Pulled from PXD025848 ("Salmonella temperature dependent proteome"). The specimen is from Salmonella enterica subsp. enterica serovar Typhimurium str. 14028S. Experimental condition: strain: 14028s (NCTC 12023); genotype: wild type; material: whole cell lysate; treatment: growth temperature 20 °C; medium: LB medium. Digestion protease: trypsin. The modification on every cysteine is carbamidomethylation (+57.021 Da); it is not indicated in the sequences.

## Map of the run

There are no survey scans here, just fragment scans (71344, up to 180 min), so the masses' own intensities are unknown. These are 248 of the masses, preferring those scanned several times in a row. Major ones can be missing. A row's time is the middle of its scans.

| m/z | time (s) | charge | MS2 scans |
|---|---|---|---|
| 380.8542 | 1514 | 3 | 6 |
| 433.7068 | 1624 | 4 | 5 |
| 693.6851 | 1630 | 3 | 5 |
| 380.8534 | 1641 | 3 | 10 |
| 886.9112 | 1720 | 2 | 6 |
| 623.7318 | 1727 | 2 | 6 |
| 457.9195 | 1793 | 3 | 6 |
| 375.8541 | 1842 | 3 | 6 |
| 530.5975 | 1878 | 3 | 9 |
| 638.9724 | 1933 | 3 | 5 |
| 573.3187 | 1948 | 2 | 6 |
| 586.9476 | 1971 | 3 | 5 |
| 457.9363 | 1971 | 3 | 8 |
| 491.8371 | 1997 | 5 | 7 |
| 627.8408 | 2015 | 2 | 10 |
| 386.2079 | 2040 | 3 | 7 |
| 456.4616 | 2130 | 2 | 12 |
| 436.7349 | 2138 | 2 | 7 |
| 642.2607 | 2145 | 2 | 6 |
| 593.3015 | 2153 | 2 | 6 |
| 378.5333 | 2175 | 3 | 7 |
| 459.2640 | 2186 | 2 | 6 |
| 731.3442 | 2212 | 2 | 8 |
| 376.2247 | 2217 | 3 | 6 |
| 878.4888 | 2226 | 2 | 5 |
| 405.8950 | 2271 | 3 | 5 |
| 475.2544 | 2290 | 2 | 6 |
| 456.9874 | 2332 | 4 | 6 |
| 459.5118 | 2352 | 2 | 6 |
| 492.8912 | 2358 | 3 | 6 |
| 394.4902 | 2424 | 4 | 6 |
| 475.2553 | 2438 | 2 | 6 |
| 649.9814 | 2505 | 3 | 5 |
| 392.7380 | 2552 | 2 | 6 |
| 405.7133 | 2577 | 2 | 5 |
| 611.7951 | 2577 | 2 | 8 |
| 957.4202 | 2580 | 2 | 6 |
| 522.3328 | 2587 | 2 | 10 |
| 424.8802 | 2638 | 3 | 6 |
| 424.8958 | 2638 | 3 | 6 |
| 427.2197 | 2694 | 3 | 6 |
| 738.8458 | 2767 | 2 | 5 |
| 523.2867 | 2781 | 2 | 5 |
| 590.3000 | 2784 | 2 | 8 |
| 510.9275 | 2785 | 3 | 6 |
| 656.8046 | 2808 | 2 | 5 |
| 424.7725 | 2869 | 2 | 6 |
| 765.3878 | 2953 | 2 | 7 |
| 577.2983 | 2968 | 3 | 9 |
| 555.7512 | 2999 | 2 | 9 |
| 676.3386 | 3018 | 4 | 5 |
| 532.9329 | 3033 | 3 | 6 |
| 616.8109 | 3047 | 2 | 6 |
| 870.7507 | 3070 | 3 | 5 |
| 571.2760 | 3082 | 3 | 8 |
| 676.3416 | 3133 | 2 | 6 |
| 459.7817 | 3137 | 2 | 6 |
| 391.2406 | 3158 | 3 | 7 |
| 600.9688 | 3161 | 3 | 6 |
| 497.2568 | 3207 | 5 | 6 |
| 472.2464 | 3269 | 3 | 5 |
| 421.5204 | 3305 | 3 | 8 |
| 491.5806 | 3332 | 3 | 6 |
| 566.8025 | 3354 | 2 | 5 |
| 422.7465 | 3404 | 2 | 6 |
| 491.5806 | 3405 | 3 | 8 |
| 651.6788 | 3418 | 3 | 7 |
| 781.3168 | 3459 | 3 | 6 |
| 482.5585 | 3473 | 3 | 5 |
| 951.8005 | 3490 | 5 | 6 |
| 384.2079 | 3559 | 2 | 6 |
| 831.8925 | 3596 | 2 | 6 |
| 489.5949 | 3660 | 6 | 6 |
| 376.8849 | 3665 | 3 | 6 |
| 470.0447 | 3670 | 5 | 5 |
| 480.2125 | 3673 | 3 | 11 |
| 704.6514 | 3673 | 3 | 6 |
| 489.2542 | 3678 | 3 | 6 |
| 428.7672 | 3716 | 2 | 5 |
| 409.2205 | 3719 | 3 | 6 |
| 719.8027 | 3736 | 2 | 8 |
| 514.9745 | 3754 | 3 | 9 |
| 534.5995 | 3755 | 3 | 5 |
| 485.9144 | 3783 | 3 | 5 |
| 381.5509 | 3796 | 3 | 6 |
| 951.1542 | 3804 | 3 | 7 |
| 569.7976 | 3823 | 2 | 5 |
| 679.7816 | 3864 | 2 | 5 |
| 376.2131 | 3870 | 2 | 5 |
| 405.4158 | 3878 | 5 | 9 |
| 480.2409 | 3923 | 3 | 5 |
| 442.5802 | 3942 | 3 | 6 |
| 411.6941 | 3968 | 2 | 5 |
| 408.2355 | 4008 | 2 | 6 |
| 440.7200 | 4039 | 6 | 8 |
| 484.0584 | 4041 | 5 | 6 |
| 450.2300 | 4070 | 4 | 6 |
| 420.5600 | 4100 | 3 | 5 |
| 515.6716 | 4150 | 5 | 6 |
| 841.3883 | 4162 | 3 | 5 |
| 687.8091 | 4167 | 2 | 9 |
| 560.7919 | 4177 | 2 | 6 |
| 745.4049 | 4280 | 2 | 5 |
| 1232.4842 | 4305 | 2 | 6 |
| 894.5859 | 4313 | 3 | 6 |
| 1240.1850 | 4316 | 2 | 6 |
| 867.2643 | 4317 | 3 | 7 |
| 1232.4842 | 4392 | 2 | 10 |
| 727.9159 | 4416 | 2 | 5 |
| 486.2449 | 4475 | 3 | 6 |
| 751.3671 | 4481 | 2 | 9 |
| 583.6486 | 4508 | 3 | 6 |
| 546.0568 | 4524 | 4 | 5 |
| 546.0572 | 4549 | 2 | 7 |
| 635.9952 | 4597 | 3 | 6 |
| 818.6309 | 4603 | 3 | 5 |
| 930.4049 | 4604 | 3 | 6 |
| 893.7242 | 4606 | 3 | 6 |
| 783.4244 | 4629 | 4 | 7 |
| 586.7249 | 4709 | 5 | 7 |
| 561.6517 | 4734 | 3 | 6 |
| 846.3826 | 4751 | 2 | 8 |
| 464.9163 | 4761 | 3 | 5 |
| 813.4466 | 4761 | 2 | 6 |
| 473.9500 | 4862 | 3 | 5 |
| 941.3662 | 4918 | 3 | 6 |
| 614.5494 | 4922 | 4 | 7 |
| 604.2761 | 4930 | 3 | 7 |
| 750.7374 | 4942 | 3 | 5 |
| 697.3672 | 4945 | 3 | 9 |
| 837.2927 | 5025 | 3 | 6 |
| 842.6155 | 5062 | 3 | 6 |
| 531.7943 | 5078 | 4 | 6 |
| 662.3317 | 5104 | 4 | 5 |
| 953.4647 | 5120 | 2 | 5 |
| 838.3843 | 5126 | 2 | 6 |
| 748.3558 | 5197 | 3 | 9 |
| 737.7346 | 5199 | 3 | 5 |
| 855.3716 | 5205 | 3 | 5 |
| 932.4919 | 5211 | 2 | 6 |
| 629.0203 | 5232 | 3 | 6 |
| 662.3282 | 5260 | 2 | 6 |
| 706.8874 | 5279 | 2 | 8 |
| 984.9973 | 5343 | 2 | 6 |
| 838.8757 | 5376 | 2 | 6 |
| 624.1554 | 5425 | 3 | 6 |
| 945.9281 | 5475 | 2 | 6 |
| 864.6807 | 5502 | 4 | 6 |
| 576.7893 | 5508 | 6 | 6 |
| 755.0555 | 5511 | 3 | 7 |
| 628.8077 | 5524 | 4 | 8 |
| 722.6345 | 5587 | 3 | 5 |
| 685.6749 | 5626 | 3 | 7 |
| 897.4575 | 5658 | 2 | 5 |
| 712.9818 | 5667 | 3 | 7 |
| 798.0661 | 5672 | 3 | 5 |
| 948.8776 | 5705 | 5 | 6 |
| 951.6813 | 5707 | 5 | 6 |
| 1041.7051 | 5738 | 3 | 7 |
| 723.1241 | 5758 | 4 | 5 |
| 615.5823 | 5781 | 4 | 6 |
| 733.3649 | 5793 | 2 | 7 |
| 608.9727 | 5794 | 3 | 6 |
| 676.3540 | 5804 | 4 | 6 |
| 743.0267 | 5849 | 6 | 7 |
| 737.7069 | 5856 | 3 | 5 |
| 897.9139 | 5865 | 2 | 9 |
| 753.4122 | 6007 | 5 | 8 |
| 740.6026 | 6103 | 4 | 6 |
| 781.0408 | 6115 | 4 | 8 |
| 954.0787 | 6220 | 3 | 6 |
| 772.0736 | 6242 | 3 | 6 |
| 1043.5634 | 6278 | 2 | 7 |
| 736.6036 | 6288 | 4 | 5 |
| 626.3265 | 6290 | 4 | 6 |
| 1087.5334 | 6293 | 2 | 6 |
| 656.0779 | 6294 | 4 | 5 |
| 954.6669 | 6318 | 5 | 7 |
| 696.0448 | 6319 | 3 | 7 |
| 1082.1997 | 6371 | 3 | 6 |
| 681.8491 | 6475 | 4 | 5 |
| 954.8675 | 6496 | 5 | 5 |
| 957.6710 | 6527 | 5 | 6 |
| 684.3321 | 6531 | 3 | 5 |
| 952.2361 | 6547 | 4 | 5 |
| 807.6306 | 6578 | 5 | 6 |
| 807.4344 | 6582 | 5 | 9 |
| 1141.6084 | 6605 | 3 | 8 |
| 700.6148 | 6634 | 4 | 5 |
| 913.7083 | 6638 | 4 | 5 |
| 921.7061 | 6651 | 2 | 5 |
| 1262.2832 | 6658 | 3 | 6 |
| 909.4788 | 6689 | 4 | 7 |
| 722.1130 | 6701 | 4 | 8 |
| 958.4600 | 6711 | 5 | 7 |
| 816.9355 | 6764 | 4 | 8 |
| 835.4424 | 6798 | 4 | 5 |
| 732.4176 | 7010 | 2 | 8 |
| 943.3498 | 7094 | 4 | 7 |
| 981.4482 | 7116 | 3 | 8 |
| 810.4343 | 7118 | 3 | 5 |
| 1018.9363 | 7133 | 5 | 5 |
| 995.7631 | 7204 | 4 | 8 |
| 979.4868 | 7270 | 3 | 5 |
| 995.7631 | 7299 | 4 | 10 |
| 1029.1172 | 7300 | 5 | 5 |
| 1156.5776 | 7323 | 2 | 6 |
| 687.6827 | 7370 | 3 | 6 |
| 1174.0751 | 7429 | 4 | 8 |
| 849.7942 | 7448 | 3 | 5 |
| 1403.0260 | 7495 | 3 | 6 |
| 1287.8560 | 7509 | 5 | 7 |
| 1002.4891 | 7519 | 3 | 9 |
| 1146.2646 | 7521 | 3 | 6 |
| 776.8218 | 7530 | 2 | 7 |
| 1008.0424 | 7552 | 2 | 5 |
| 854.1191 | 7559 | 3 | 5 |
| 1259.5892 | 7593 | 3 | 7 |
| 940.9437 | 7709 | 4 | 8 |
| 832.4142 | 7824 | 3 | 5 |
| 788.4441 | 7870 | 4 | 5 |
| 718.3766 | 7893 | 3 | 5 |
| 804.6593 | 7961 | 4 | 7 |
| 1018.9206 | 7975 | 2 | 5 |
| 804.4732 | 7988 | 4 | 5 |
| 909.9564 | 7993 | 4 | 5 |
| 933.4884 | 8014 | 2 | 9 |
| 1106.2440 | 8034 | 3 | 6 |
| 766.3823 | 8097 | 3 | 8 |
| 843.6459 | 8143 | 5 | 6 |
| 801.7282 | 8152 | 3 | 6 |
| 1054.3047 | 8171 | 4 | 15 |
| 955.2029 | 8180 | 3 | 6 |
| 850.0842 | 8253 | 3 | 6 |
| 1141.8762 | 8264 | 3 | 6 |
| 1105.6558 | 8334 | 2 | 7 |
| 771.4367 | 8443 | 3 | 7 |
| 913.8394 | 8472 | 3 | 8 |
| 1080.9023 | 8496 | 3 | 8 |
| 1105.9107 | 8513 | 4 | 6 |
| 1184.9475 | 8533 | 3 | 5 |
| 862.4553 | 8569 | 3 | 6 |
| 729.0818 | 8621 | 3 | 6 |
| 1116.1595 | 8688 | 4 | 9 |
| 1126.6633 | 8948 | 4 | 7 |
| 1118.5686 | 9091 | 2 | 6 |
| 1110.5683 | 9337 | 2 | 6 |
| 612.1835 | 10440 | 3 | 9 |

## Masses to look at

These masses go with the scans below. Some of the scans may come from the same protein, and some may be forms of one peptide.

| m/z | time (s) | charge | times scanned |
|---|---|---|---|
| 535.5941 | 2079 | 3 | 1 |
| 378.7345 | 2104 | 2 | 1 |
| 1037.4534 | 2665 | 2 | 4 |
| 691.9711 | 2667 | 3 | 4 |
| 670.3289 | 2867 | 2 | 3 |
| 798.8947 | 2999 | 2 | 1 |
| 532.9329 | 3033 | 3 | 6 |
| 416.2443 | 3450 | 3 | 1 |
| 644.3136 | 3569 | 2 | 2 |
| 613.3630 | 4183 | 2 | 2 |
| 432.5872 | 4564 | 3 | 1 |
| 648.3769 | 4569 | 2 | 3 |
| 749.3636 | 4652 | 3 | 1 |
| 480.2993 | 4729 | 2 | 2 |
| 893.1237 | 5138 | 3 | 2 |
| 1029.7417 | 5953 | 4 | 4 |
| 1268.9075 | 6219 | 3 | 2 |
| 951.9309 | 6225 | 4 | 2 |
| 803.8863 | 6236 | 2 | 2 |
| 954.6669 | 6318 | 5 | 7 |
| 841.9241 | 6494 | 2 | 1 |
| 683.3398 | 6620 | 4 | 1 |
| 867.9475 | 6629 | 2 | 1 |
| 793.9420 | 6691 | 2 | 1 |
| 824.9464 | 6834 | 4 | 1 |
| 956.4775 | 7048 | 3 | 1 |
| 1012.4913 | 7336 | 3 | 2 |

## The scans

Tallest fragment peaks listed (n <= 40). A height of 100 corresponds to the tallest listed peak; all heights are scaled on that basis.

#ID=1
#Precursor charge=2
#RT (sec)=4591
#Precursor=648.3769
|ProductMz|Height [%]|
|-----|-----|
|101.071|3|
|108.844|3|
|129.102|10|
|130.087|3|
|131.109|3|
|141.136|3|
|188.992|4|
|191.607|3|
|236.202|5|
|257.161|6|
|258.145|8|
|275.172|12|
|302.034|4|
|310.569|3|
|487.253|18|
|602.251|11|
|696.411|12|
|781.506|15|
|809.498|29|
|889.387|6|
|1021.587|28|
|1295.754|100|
Proposed sequence: ARIAGINIPDQK 90%
Protein: Small ribosomal subunit protein uS13 (rpsM, Q8ZLM1)
Interpreted peaks: 1295.75 -> precursor, 809.50 -> b8, 1021.59 -> b10, 487.25 -> y4, 781.51 -> a8, 275.17 -> y2, 696.41 -> b7, 129.10 -> y1-H2O, 258.15 -> y2-NH3, 257.16 -> y2-H2O, 130.09 -> y1-NH3, 101.07 -> imm Q

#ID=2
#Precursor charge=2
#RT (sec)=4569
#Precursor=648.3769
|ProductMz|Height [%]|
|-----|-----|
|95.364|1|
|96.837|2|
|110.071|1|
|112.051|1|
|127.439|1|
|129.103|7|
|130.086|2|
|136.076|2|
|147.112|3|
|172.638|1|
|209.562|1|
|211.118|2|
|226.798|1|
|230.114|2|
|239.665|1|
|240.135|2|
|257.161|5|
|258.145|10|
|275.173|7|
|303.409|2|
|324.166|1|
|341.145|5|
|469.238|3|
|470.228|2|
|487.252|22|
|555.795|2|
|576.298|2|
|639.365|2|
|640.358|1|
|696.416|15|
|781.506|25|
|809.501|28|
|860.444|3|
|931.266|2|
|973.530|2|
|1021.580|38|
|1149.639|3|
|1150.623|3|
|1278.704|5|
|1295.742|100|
The same precursor as scan 1 and at about the same time. The peaks in common include scan 1's b7, b8, b10, y2 and y4.
Proposed sequence: ARIAGINIPDQK 90%
Protein: Small ribosomal subunit protein uS13 (rpsM, Q8ZLM1)
Interpreted peaks: 1295.74 -> precursor, 1021.58 -> b10, 809.50 -> b8, 781.51 -> a8, 487.25 -> y4, 696.42 -> b7, 258.15 -> y2-NH3, 129.10 -> y1-H2O, 275.17 -> y2, 341.15 -> internal PDQ, 257.16 -> y2-H2O, 147.11 -> y1, 1149.64 -> b11, 469.24 -> y4-H2O, 130.09 -> y1-NH3, 470.23 -> y4-NH3, 211.12 -> b2-NH3, 639.37 -> precursor-H2O^2+

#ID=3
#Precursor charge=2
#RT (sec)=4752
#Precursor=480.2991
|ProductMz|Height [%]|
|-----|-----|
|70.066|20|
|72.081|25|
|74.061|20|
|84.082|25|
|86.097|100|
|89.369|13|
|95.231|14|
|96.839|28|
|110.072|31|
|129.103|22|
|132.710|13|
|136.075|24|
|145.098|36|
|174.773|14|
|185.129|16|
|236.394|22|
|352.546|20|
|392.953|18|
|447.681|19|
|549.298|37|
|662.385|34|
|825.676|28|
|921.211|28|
Proposed sequence: IAILTVSSR 90%
Protein: Molybdenum cofactor biosynthesis protein B (moaB, A0A0F6AYV4)
Interpreted peaks: 86.10 -> imm L/I, 549.30 -> y5, 662.39 -> y6, 72.08 -> imm V, 74.06 -> imm T, 185.13 -> b2

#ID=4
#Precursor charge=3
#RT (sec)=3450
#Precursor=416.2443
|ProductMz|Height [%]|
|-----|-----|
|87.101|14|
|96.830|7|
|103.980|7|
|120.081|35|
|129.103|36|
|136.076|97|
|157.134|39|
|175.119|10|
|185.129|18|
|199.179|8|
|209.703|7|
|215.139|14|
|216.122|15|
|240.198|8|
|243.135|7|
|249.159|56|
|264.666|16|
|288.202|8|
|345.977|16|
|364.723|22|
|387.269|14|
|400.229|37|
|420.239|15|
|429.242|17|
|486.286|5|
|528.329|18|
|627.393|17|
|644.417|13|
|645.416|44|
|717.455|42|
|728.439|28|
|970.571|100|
Proposed sequence: YILETVKPQR 99%
Protein: Leucine-specific-binding protein (livK, P0A1W6)
Interpreted peaks: 970.57 -> y8, 136.08 -> imm Y, 249.16 -> a2, 400.23 -> y3, 728.44 -> y6, 364.72 -> y6^2+, 528.33 -> y4, 627.39 -> y5, 429.24 -> y7^2+, 264.67 -> y4^2+, 420.24 -> y7-H2O^2+, 215.14 -> internal LE-CO, 175.12 -> y1, 243.14 -> internal LE

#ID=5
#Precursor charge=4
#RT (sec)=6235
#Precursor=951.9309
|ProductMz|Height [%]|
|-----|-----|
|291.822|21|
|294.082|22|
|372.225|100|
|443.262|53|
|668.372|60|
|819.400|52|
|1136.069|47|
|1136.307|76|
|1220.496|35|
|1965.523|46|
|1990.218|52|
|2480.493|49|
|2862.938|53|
Proposed sequence: AETYFVALDDTGHVINSGYQTCAEYDTDPQAPKQ 60%
Protein: Osmotically-inducible putative lipoprotein OsmE (osmE, A0A0F6B0P4), if the peptide is right
Interpreted peaks: 372.23 -> y3, 668.37 -> y6, 443.26 -> y4

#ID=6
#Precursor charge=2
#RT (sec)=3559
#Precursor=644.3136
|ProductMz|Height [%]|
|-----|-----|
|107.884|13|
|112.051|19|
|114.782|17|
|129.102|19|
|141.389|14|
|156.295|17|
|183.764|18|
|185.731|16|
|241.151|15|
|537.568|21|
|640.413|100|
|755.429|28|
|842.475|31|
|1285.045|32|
Proposed sequence: SDNESDPVVIGR 90%
Protein: Protein ElaA (elaA, A0A0F6B449)
Interpreted peaks: 640.41 -> y6, 842.48 -> y8, 755.43 -> y7

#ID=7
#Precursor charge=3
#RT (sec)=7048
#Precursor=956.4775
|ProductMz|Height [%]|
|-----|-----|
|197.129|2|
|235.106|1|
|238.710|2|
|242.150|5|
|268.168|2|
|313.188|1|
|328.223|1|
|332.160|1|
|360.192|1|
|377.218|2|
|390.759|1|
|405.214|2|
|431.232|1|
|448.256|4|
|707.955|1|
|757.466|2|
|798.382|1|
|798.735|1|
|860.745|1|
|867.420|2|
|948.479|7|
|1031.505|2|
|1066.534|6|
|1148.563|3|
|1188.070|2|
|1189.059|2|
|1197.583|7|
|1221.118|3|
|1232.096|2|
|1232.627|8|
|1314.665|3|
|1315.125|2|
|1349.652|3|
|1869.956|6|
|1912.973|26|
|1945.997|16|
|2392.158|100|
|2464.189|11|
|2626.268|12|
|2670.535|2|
Proposed sequence: GLAYAPYADLVWCETSTPDLELARR 90%
Protein: Isocitrate lyase (aceA, P51066)
Interpreted peaks: 2392.16 -> y20, 1946.00 -> y16, 2626.27 -> y22, 1066.53 -> y18^2+, 242.15 -> b3, 1232.10 -> y21^2+, 757.47 -> y6, 1188.07 -> y20-NH3^2+, 867.42 -> y14^2+, 405.21 -> b4, 377.22 -> a4, 235.11 -> internal AY, 332.16 -> internal YAP

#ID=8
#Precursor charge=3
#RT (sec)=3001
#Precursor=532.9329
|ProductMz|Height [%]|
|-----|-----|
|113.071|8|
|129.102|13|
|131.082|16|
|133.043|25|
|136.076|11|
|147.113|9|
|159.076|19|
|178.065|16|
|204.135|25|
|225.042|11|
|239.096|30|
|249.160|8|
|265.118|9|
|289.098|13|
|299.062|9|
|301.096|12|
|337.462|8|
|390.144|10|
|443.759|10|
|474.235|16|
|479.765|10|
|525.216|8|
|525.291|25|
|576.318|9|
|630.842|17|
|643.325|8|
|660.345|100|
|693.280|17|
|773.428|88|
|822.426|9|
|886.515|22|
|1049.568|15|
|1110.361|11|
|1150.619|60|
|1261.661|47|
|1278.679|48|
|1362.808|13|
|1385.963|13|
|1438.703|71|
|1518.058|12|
Proposed sequence: GTCQTYILGQRDGK 99%
Protein: Osmotically-inducible putative lipoprotein OsmE (osmE, A0A0F6B0P4)
Interpreted peaks: 660.35 -> y6, 773.43 -> y7, 1438.70 -> y12, 1150.62 -> y10, 1278.68 -> y11, 1261.66 -> y11-NH3, 133.04 -> imm C(cam), 204.14 -> y2, 525.29 -> y9^2+, 886.52 -> y8, 159.08 -> b2, 630.84 -> y11-H2O^2+, 131.08 -> a2, 1049.57 -> y9, 289.10 -> internal CQ, 129.10 -> y1-H2O, 301.10 -> b3-H2O, 136.08 -> imm Y, 390.14 -> internal TCQ, 443.76 -> y8^2+, 147.11 -> y1, 265.12 -> internal TY

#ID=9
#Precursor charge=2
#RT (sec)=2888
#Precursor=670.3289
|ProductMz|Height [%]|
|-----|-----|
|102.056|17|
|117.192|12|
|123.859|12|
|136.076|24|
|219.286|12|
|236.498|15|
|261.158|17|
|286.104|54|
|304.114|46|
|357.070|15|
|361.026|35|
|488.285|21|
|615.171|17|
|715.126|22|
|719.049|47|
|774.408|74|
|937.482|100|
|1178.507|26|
Proposed sequence: SSEVYGQTNIGGK 90%
Protein: Glycerol kinase (glpK, Q8ZKP3)
Interpreted peaks: 937.48 -> y9, 774.41 -> y8, 286.10 -> b3-H2O, 304.11 -> b3, 136.08 -> imm Y, 488.29 -> y5, 261.16 -> y3, 102.06 -> imm E

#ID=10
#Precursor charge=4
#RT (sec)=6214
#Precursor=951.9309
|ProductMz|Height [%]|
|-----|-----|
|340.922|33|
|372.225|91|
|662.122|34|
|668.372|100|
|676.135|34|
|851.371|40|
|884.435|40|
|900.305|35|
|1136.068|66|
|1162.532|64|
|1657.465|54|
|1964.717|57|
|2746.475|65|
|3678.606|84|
Proposed sequence: AETYFVALDDTGHVINSGYQTCAEYDTDPQAPKQ 60%
Protein: Osmotically-inducible putative lipoprotein OsmE (osmE, A0A0F6B0P4), if the peptide is right
Interpreted peaks: 668.37 -> y6, 372.23 -> y3, 1162.53 -> y10, 884.44 -> y8

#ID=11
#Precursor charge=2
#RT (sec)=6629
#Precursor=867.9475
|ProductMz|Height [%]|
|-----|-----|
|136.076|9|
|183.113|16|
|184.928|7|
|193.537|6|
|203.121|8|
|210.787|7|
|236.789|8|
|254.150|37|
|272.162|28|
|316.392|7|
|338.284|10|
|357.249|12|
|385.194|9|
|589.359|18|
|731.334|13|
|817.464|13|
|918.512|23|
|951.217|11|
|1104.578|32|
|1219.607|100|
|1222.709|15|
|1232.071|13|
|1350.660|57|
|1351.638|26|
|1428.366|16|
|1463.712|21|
Proposed sequence: LSALMDGETLDSELLK 90%
Protein: Anti-sigma-E factor RseA (rseA, D0ZSY8)
Interpreted peaks: 1219.61 -> y11, 1350.66 -> y12, 254.15 -> b3-H2O, 1104.58 -> y10, 272.16 -> b3, 918.51 -> y8, 1463.71 -> y13, 589.36 -> y5, 183.11 -> b2-H2O, 817.46 -> y7

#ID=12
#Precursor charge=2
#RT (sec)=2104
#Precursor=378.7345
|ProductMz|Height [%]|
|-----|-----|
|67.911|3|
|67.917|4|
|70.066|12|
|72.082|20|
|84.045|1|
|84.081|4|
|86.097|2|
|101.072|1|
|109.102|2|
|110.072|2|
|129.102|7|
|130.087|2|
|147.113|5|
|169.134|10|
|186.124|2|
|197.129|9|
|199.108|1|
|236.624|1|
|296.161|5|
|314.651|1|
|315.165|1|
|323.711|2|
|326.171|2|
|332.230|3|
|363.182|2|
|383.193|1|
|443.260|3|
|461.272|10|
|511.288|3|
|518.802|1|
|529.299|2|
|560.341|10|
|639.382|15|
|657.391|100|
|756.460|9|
Proposed sequence: unknown

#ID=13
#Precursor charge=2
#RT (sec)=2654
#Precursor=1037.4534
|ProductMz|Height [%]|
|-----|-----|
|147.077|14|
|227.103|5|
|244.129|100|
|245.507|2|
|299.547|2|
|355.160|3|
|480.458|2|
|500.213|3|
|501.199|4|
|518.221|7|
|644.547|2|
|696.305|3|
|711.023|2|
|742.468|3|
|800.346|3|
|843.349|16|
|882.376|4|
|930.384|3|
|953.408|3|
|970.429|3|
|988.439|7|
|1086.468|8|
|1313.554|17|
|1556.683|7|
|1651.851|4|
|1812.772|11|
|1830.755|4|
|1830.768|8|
Proposed sequence: TSSGNAPANTSPAQDGSSAEPQ 60%
Protein: Outer membrane protein (ynfD, A0A0F6B1A3), if the peptide is right
Interpreted peaks: 244.13 -> y2, 147.08 -> y1, 1812.77 -> b20-H2O, 1086.47 -> y11, 1830.77 -> b20, 1556.68 -> y16, 518.22 -> b6, 988.44 -> b11, 227.10 -> y2-NH3, 501.20 -> b6-NH3, 970.43 -> b11-H2O, 800.35 -> b9, 355.16 -> y3-H2O, 500.21 -> b6-H2O

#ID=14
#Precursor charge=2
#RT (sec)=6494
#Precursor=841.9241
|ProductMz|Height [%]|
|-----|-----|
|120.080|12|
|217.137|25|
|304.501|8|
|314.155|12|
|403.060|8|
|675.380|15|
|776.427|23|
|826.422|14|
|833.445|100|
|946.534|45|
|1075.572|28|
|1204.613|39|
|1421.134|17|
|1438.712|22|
Proposed sequence: MLSFEEIGTATLQSR 99%
Protein: Molybdenum cofactor biosynthesis protein B (moaB, A0A0F6AYV4)
Interpreted peaks: 833.45 -> y8, 946.53 -> y9, 1204.61 -> y11, 1075.57 -> y10, 217.14 -> a2, 776.43 -> y7, 1438.71 -> y13, 675.38 -> y6, 314.16 -> b3-H2O, 120.08 -> imm F

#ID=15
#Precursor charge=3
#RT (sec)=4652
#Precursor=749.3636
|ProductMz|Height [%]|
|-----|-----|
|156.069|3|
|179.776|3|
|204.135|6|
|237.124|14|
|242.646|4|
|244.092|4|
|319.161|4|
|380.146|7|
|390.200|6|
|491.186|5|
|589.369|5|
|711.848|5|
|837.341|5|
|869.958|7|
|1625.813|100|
Proposed sequence: TYDQLPACQPGDRQLIADGK 90%
Protein: Glycosyl hydrolase (STM14_4554, A0A0F6B8T3)
Interpreted peaks: 1625.81 -> y15, 237.12 -> a2, 869.96 -> y16^2+, 380.15 -> b3, 204.14 -> y2, 390.20 -> y4, 244.09 -> internal DQ, 319.16 -> y3

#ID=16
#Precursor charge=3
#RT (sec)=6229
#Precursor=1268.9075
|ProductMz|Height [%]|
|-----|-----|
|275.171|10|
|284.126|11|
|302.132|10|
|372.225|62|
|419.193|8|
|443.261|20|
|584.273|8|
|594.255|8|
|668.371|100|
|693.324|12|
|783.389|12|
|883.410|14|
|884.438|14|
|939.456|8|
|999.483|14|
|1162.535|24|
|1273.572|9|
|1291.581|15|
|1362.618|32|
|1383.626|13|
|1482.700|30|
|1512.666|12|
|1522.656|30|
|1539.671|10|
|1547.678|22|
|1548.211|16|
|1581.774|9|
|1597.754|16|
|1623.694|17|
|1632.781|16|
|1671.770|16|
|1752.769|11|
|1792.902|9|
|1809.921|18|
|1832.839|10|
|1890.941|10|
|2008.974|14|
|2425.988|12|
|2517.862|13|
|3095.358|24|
Proposed sequence: AETYFVALDDTGHVINSGYQTCAEYDTDPQAPKQ 90%
Protein: Osmotically-inducible putative lipoprotein OsmE (osmE, A0A0F6B0P4)
Interpreted peaks: 668.37 -> y6, 372.23 -> y3, 1362.62 -> y12, 1522.66 -> y13, 1162.54 -> y10, 1547.68 -> y28^2+, 443.26 -> y4, 1623.69 -> y14, 1632.78 -> b15, 1291.58 -> y11, 884.44 -> y8, 999.48 -> y9, 693.32 -> b6-H2O, 783.39 -> y7, 284.13 -> b3-H2O, 275.17 -> y2, 302.13 -> b3, 1273.57 -> y11-H2O, 594.26 -> b5-H2O

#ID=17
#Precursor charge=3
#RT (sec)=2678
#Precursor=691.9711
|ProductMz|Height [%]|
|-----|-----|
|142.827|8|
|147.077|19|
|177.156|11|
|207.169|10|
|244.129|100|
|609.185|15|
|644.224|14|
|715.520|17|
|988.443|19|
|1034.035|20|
Proposed sequence: TSSGNAPANTSPAQDGSSAEPQ 60%
Protein: Outer membrane protein (ynfD, A0A0F6B1A3), if the peptide is right
Interpreted peaks: 244.13 -> y2, 988.44 -> b11, 147.08 -> y1

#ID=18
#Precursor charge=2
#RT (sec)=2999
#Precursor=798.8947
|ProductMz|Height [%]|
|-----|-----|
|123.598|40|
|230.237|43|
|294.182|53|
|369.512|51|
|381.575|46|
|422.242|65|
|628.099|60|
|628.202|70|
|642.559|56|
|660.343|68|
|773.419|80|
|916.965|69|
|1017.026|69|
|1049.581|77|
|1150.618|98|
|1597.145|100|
Same neutral mass as scan 8, at another charge and at about the same time. Recurring here: scan 8's y6, y7, y9 and y10.
Proposed sequence: GTCQTYILGQRDGK 90%
Protein: Osmotically-inducible putative lipoprotein OsmE (osmE, A0A0F6B0P4)
Interpreted peaks: 1150.62 -> y10, 773.42 -> y7, 1049.58 -> y9, 660.34 -> y6

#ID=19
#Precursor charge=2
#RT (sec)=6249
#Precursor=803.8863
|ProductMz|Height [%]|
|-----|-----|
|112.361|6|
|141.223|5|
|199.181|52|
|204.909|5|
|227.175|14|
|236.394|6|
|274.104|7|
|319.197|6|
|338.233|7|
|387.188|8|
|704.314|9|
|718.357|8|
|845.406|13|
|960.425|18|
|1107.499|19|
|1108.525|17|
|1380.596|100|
Proposed sequence: LISDAFDSEYFATK 90%
Protein: Glycerol kinase (glpK, Q8ZKP3)
Interpreted peaks: 1380.60 -> y12, 199.18 -> a2, 1107.50 -> y9, 960.43 -> y8, 227.18 -> b2, 845.41 -> y7, 387.19 -> internal ISDA, 274.10 -> internal SDA, 319.20 -> y3

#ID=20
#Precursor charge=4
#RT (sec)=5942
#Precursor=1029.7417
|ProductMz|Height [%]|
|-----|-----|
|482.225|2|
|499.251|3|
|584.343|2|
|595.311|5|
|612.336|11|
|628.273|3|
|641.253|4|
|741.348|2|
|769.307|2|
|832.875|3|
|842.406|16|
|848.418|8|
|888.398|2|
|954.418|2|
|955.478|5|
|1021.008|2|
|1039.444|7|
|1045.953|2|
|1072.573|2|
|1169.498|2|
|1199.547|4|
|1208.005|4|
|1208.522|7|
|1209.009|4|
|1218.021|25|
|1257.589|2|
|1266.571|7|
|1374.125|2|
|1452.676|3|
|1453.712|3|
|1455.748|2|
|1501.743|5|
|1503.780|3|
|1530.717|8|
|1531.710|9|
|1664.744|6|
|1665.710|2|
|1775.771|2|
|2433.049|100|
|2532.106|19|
Proposed sequence: IINN[Deamidated]GVPADNFTLTIVPNDQADQPDSQVVGHCANDTHK 45% / IIN[Deamidated]NGVPADNFTLTIVPNDQADQPDSQVVGHCANDTHK 10%
Same sequence; the site is what is uncertain.
Protein: Outer membrane protein (ynfD, A0A0F6B1A3), if the peptide is right
Interpreted peaks, assuming the first: 2433.05 -> y22, 2532.11 -> y23, 612.34 -> b6, 1208.52 -> y22-NH3^2+, 1039.44 -> y9, 1266.57 -> y23^2+, 1664.74 -> y15, 595.31 -> b6-NH3, 641.25 -> internal PNDQAD, 1208.01 -> y22-H2O^2+, 1453.71 -> b14-H2O, 832.88 -> y15^2+, 1452.68 -> y13, 1257.59 -> b12, 888.40 -> y16-NH3^2+, 1775.77 -> y16-NH3, 584.34 -> a6, 954.42 -> y17^2+

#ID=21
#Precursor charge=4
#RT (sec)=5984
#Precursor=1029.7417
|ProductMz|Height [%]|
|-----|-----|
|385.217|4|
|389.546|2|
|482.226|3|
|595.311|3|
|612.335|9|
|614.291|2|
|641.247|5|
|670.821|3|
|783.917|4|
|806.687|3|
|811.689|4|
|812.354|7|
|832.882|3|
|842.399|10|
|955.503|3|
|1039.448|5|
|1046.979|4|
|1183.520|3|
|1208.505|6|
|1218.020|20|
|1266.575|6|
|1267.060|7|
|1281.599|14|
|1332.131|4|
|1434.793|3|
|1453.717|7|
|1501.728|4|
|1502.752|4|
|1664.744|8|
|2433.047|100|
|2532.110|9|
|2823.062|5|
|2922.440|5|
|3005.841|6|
Proposed sequence: IINN[Deamidated]GVPADNFTLTIVPNDQADQPDSQVVGHCANDTHK 50% / IIN[Deamidated]NGVPADNFTLTIVPNDQADQPDSQVVGHCANDTHK 10%
Protein: Outer membrane protein (ynfD, A0A0F6B1A3), if the peptide is right
Interpreted peaks, assuming the first: 2433.05 -> y22, 2532.11 -> y23, 612.34 -> b6, 1664.74 -> y15, 1453.72 -> b14-H2O, 1266.58 -> y23^2+, 1208.51 -> y22-NH3^2+, 1039.45 -> y9, 811.69 -> y22^3+, 385.22 -> y3, 595.31 -> b6-NH3, 832.88 -> y15^2+, 614.29 -> y5

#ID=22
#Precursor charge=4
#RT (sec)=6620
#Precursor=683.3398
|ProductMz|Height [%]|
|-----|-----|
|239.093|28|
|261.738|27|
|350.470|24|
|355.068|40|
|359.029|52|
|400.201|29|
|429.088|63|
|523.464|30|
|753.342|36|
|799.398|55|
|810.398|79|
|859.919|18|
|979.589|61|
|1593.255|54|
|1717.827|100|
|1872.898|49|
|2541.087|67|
Proposed sequence: RDGLEDYIRDNTGLVVDPYFSGTK 60%
Protein: Glycerol kinase (glpK, Q8ZKP3), if the peptide is right
Interpreted peaks: 1717.83 -> b15, 799.40 -> y7, 753.34 -> b13^2+, 400.20 -> y7^2+

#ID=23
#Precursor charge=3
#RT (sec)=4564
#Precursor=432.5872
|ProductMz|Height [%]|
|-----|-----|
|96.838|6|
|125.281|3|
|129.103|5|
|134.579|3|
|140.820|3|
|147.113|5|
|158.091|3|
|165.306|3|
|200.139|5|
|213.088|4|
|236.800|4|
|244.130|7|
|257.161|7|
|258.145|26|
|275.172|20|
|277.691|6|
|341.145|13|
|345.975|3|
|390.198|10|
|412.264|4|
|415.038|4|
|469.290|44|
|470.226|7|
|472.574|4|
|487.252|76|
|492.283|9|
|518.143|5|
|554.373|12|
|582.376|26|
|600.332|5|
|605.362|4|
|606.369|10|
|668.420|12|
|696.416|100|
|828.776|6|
Same neutral mass as scan 1, in a different charge state and at about the same time. Recurring here: scan 1's b7, y2 and y4.
Proposed sequence: ARIAGINIPDQK 99%
Protein: Small ribosomal subunit protein uS13 (rpsM, Q8ZLM1)
Interpreted peaks: 696.42 -> b7, 487.25 -> y4, 469.29 -> b5, 582.38 -> b6, 258.15 -> y2-NH3, 275.17 -> y2, 341.15 -> internal PDQ, 668.42 -> a7, 390.20 -> y3, 470.23 -> y4-NH3, 244.13 -> y4^2+, 257.16 -> y2-H2O, 147.11 -> y1, 129.10 -> y1-H2O, 600.33 -> y5, 412.26 -> b4, 213.09 -> internal PD

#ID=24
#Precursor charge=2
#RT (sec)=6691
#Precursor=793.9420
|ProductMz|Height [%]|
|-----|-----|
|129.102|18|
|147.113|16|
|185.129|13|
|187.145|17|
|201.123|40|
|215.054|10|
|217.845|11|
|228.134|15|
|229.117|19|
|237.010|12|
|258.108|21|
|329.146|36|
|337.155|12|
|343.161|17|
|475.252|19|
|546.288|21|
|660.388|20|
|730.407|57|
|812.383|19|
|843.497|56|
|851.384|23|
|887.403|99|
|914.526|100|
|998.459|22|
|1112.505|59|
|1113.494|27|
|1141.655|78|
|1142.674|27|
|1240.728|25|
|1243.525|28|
Proposed sequence: SSTAVNLALALAAEGAK 99%
Protein: Iron-sulfur cluster carrier protein (apbC, Q8ZNN5)
Interpreted peaks: 914.53 -> y10, 1141.66 -> y12, 730.41 -> y8, 843.50 -> y9, 201.12 -> y2-NH3, 329.15 -> b4-H2O, 1240.73 -> y13, 258.11 -> b3-H2O, 546.29 -> y6, 475.25 -> y5, 129.10 -> y1-H2O, 147.11 -> y1, 228.13 -> internal NL, 185.13 -> internal LA

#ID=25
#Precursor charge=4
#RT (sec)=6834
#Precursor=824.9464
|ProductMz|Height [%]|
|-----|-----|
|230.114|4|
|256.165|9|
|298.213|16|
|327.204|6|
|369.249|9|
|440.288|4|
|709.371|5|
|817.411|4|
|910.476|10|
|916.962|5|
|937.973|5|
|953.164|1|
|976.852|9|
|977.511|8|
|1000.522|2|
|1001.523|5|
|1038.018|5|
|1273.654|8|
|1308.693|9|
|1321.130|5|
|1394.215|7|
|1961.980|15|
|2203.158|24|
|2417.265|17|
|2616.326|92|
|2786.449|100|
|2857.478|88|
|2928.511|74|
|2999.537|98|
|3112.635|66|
Proposed sequence: AILAAAGIAENVKISELSEEQIDTLRDEVAK 90%
Protein: Small ribosomal subunit protein uS13 (rpsM, Q8ZLM1)
Interpreted peaks: 2786.45 -> y25, 2999.54 -> y28, 2616.33 -> y23, 2857.48 -> y26, 2928.51 -> y27, 3112.64 -> y29, 2203.16 -> y19, 298.21 -> b3, 1961.98 -> y17, 910.48 -> y24^3+, 976.85 -> y27^3+, 256.17 -> internal LAA, 369.25 -> b4, 1308.69 -> y23^2+, 327.20 -> internal LAAA, 1038.02 -> y18^2+, 937.97 -> y16^2+, 440.29 -> b5, 1000.52 -> y28^3+, 953.16 -> y26^3+

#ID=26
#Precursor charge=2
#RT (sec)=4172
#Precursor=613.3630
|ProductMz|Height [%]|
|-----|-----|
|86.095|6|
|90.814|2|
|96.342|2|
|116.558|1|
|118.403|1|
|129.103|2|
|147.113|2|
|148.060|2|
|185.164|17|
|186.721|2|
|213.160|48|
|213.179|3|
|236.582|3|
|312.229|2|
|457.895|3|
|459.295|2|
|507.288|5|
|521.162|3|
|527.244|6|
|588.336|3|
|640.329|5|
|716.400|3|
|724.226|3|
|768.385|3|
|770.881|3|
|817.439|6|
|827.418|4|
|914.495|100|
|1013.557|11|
Proposed sequence: VLVPTQEAIQK 99%
Protein: Isocitrate lyase (aceA, P51066)
Interpreted peaks: 914.50 -> y8, 213.16 -> b2, 185.16 -> a2, 1013.56 -> y9, 817.44 -> y7, 86.10 -> imm L/I, 527.24 -> internal PTQEA, 507.29 -> y9^2+, 640.33 -> internal PTQEAI, 716.40 -> y6, 588.34 -> y5, 129.10 -> y1-H2O, 312.23 -> b3, 459.30 -> y4, 147.11 -> y1

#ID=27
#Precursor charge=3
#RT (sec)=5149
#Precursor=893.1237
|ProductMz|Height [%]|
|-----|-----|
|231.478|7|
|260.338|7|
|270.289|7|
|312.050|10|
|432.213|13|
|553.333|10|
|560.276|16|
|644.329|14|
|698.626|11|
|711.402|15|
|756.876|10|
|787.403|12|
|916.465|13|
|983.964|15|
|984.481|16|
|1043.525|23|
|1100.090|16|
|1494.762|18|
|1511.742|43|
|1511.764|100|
Proposed sequence: ASPVSLGVPSEAAPVGSQQQQVQEQR 60%
Protein: Anti-sigma-E factor RseA (rseA, D0ZSY8), if the peptide is right
Interpreted peaks: 1511.76 -> y13, 1043.53 -> y8, 560.28 -> y4, 711.40 -> b8, 983.96 -> y18^2+, 432.21 -> y3, 787.40 -> y6, 553.33 -> internal PVSLGV

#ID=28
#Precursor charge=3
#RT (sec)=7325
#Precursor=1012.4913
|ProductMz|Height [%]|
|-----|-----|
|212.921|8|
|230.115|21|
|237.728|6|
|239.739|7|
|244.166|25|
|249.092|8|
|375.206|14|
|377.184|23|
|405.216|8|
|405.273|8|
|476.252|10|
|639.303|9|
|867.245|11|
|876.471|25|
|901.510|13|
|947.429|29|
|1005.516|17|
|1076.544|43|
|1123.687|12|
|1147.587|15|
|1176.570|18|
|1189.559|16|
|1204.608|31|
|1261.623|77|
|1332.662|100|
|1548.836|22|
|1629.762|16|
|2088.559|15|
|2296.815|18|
Proposed sequence: TQFMGPEGVGNASLSNIAGGAAEGMLVTMPK 90%
Protein: Leucine-specific-binding protein (livK, P0A1W6)
Interpreted peaks: 1332.66 -> y14, 1261.62 -> y13, 1076.54 -> y10, 1204.61 -> y12, 947.43 -> b9, 244.17 -> y2, 876.47 -> y8, 377.18 -> b3, 230.12 -> b2, 1005.52 -> y9, 1147.59 -> y11, 375.21 -> y3, 476.25 -> y4

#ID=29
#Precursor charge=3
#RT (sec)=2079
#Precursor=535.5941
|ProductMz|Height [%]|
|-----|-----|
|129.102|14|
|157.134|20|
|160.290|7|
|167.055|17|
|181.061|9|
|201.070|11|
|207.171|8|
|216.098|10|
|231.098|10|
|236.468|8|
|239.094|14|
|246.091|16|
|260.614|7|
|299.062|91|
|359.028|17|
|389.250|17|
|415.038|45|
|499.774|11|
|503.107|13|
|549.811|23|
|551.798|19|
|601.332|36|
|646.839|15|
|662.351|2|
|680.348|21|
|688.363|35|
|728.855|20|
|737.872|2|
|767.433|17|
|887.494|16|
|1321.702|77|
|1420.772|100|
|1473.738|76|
Proposed sequence: MNEQSQAKSPDTLR 99%
Protein: Iron-sulfur cluster carrier protein (apbC, Q8ZNN5)
Interpreted peaks: 1473.74 -> y13, 601.33 -> y5, 688.36 -> y6, 680.35 -> y12^2+, 728.86 -> y13-NH3^2+, 551.80 -> y10^2+, 389.25 -> y3, 887.49 -> y8, 246.09 -> b2

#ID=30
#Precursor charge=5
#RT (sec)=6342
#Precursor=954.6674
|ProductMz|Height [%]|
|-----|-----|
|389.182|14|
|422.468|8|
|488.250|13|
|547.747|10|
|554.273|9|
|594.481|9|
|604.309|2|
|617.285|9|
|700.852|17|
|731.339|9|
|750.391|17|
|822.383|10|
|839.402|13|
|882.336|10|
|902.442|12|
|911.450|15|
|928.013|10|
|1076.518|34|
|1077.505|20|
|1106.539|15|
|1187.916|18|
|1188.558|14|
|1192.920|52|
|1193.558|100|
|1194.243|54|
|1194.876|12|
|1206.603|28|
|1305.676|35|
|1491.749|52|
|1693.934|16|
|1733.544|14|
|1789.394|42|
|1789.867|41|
Proposed sequence: unassigned

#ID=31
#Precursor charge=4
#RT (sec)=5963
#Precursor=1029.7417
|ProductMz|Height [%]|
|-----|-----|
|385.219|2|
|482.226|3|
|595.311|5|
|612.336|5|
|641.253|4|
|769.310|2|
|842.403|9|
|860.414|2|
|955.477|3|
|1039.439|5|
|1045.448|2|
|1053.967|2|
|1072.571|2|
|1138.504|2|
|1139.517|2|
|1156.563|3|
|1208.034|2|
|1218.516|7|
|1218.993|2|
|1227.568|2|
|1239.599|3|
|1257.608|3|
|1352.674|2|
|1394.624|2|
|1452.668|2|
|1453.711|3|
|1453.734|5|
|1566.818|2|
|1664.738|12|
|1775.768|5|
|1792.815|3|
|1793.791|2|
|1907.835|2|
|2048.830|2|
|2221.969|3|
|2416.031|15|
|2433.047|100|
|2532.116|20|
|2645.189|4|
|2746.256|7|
Proposed sequence: IINN[Deamidated]GVPADNFTLTIVPNDQADQPDSQVVGHCANDTHK 70% / IIN[Deamidated]NGVPADNFTLTIVPNDQADQPDSQVVGHCANDTHK 10%
Same sequence; the site is what is uncertain.
Protein: Outer membrane protein (ynfD, A0A0F6B1A3)
Interpreted peaks, assuming the first: 2433.05 -> y22, 2532.12 -> y23, 2416.03 -> y22-NH3, 1664.74 -> y15, 2746.26 -> y25, 612.34 -> b6, 1775.77 -> y16-NH3, 595.31 -> b6-NH3, 1453.73 -> b14-H2O, 1039.44 -> y9, 2645.19 -> y24, 641.25 -> internal PNDQAD, 1792.82 -> y16, 2221.97 -> y20, 1239.60 -> b12-H2O, 1257.61 -> b12, 1156.56 -> b11, 1352.67 -> b13-H2O, 1452.67 -> y13, 385.22 -> y3, 1208.03 -> y22-H2O^2+, 1907.84 -> y17, 1566.82 -> b15-H2O, 1053.97 -> y19^2+, 1139.52 -> y10 13C, 1045.45 -> y19-NH3^2+, 1138.50 -> y10

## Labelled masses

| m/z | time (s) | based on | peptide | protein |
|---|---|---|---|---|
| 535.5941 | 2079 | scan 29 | MNEQSQAKSPDTLR | apbC |
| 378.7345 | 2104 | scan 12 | unassigned | - |
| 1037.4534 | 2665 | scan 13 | TSSGNAPANTSPAQDGSSAEPQ (uncertain) | ynfD, if the peptide is right |
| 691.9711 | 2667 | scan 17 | TSSGNAPANTSPAQDGSSAEPQ (uncertain) | ynfD, if the peptide is right |
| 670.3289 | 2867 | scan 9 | SSEVYGQTNIGGK | glpK |
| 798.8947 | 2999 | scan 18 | GTCQTYILGQRDGK | osmE |
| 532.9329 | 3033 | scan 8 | GTCQTYILGQRDGK | osmE |
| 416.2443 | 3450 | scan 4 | YILETVKPQR | livK |
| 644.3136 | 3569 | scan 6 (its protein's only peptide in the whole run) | SDNESDPVVIGR | elaA (rests on one peptide) |
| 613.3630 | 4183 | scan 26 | VLVPTQEAIQK | aceA |
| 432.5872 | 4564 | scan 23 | ARIAGINIPDQK | rpsM |
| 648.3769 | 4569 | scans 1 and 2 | ARIAGINIPDQK | rpsM |
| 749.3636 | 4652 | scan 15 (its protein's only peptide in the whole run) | TYDQLPACQPGDRQLIADGK | Glycosyl hydrolase (A0A0F6B8T3) (rests on one peptide) |
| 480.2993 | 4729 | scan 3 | IAILTVSSR | moaB |
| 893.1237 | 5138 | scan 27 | ASPVSLGVPSEAAPVGSQQQQVQEQR (uncertain) | rseA, if the peptide is right |
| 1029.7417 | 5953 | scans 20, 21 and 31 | IINN[Deamidated]GVPADNFTLTIVPNDQADQPDSQVVGHCANDTHK (site uncertain) | ynfD |
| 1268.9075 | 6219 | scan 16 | AETYFVALDDTGHVINSGYQTCAEYDTDPQAPKQ | osmE |
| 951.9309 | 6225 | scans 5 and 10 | AETYFVALDDTGHVINSGYQTCAEYDTDPQAPKQ (uncertain) | osmE, if the peptide is right |
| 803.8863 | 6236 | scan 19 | LISDAFDSEYFATK | glpK |
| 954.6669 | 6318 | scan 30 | unassigned | - |
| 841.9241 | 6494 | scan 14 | MLSFEEIGTATLQSR | moaB |
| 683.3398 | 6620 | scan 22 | RDGLEDYIRDNTGLVVDPYFSGTK (uncertain) | glpK, if the peptide is right |
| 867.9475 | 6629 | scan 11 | LSALMDGETLDSELLK | rseA |
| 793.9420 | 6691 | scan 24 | SSTAVNLALALAAEGAK | apbC |
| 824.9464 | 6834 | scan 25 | AILAAAGIAENVKISELSEEQIDTLRDEVAK | rpsM |
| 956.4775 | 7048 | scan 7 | GLAYAPYADLVWCETSTPDLELARR | aceA |
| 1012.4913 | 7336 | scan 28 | TQFMGPEGVGNASLSNIAGGAAEGMLVTMPK | livK |

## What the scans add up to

- Scans 1, 2, 23 and 25: 2 peptides of Small ribosomal subunit protein uS13 (rpsM, Q8ZLM1). These scans cover residues 2-13 and 32-62 of its 118 residues.
- Scans 3 and 14: 2 peptides of Molybdenum cofactor biosynthesis protein B (moaB, A0A0F6AYV4). These scans cover residues 13-21 and 108-122 of its 170 residues.
- Scans 4 and 28: 2 peptides of Leucine-specific-binding protein (livK, P0A1W6). These scans cover residues 154-163 and 243-273 of its 369 residues.
- Scans 7 and 26: 2 peptides of Isocitrate lyase (aceA, P51066). These scans cover residues 202-212 and 276-300 of its 434 residues.
- Scans 8, 16 and 18: 2 peptides of Osmotically-inducible putative lipoprotein OsmE (osmE, A0A0F6B0P4). These scans cover residues 66-113 of its 113 residues. Scans 5 and 10 may belong here too.
- Scans 9 and 19: 2 peptides of Glycerol kinase (glpK, Q8ZKP3). These scans cover residues 221-233 and 323-336 of its 502 residues. Scan 22 may belong here too.
- Scans 24 and 29: 2 peptides of Iron-sulfur cluster carrier protein (apbC, Q8ZNN5). These scans cover residues 1-14 and 122-138 of its 369 residues.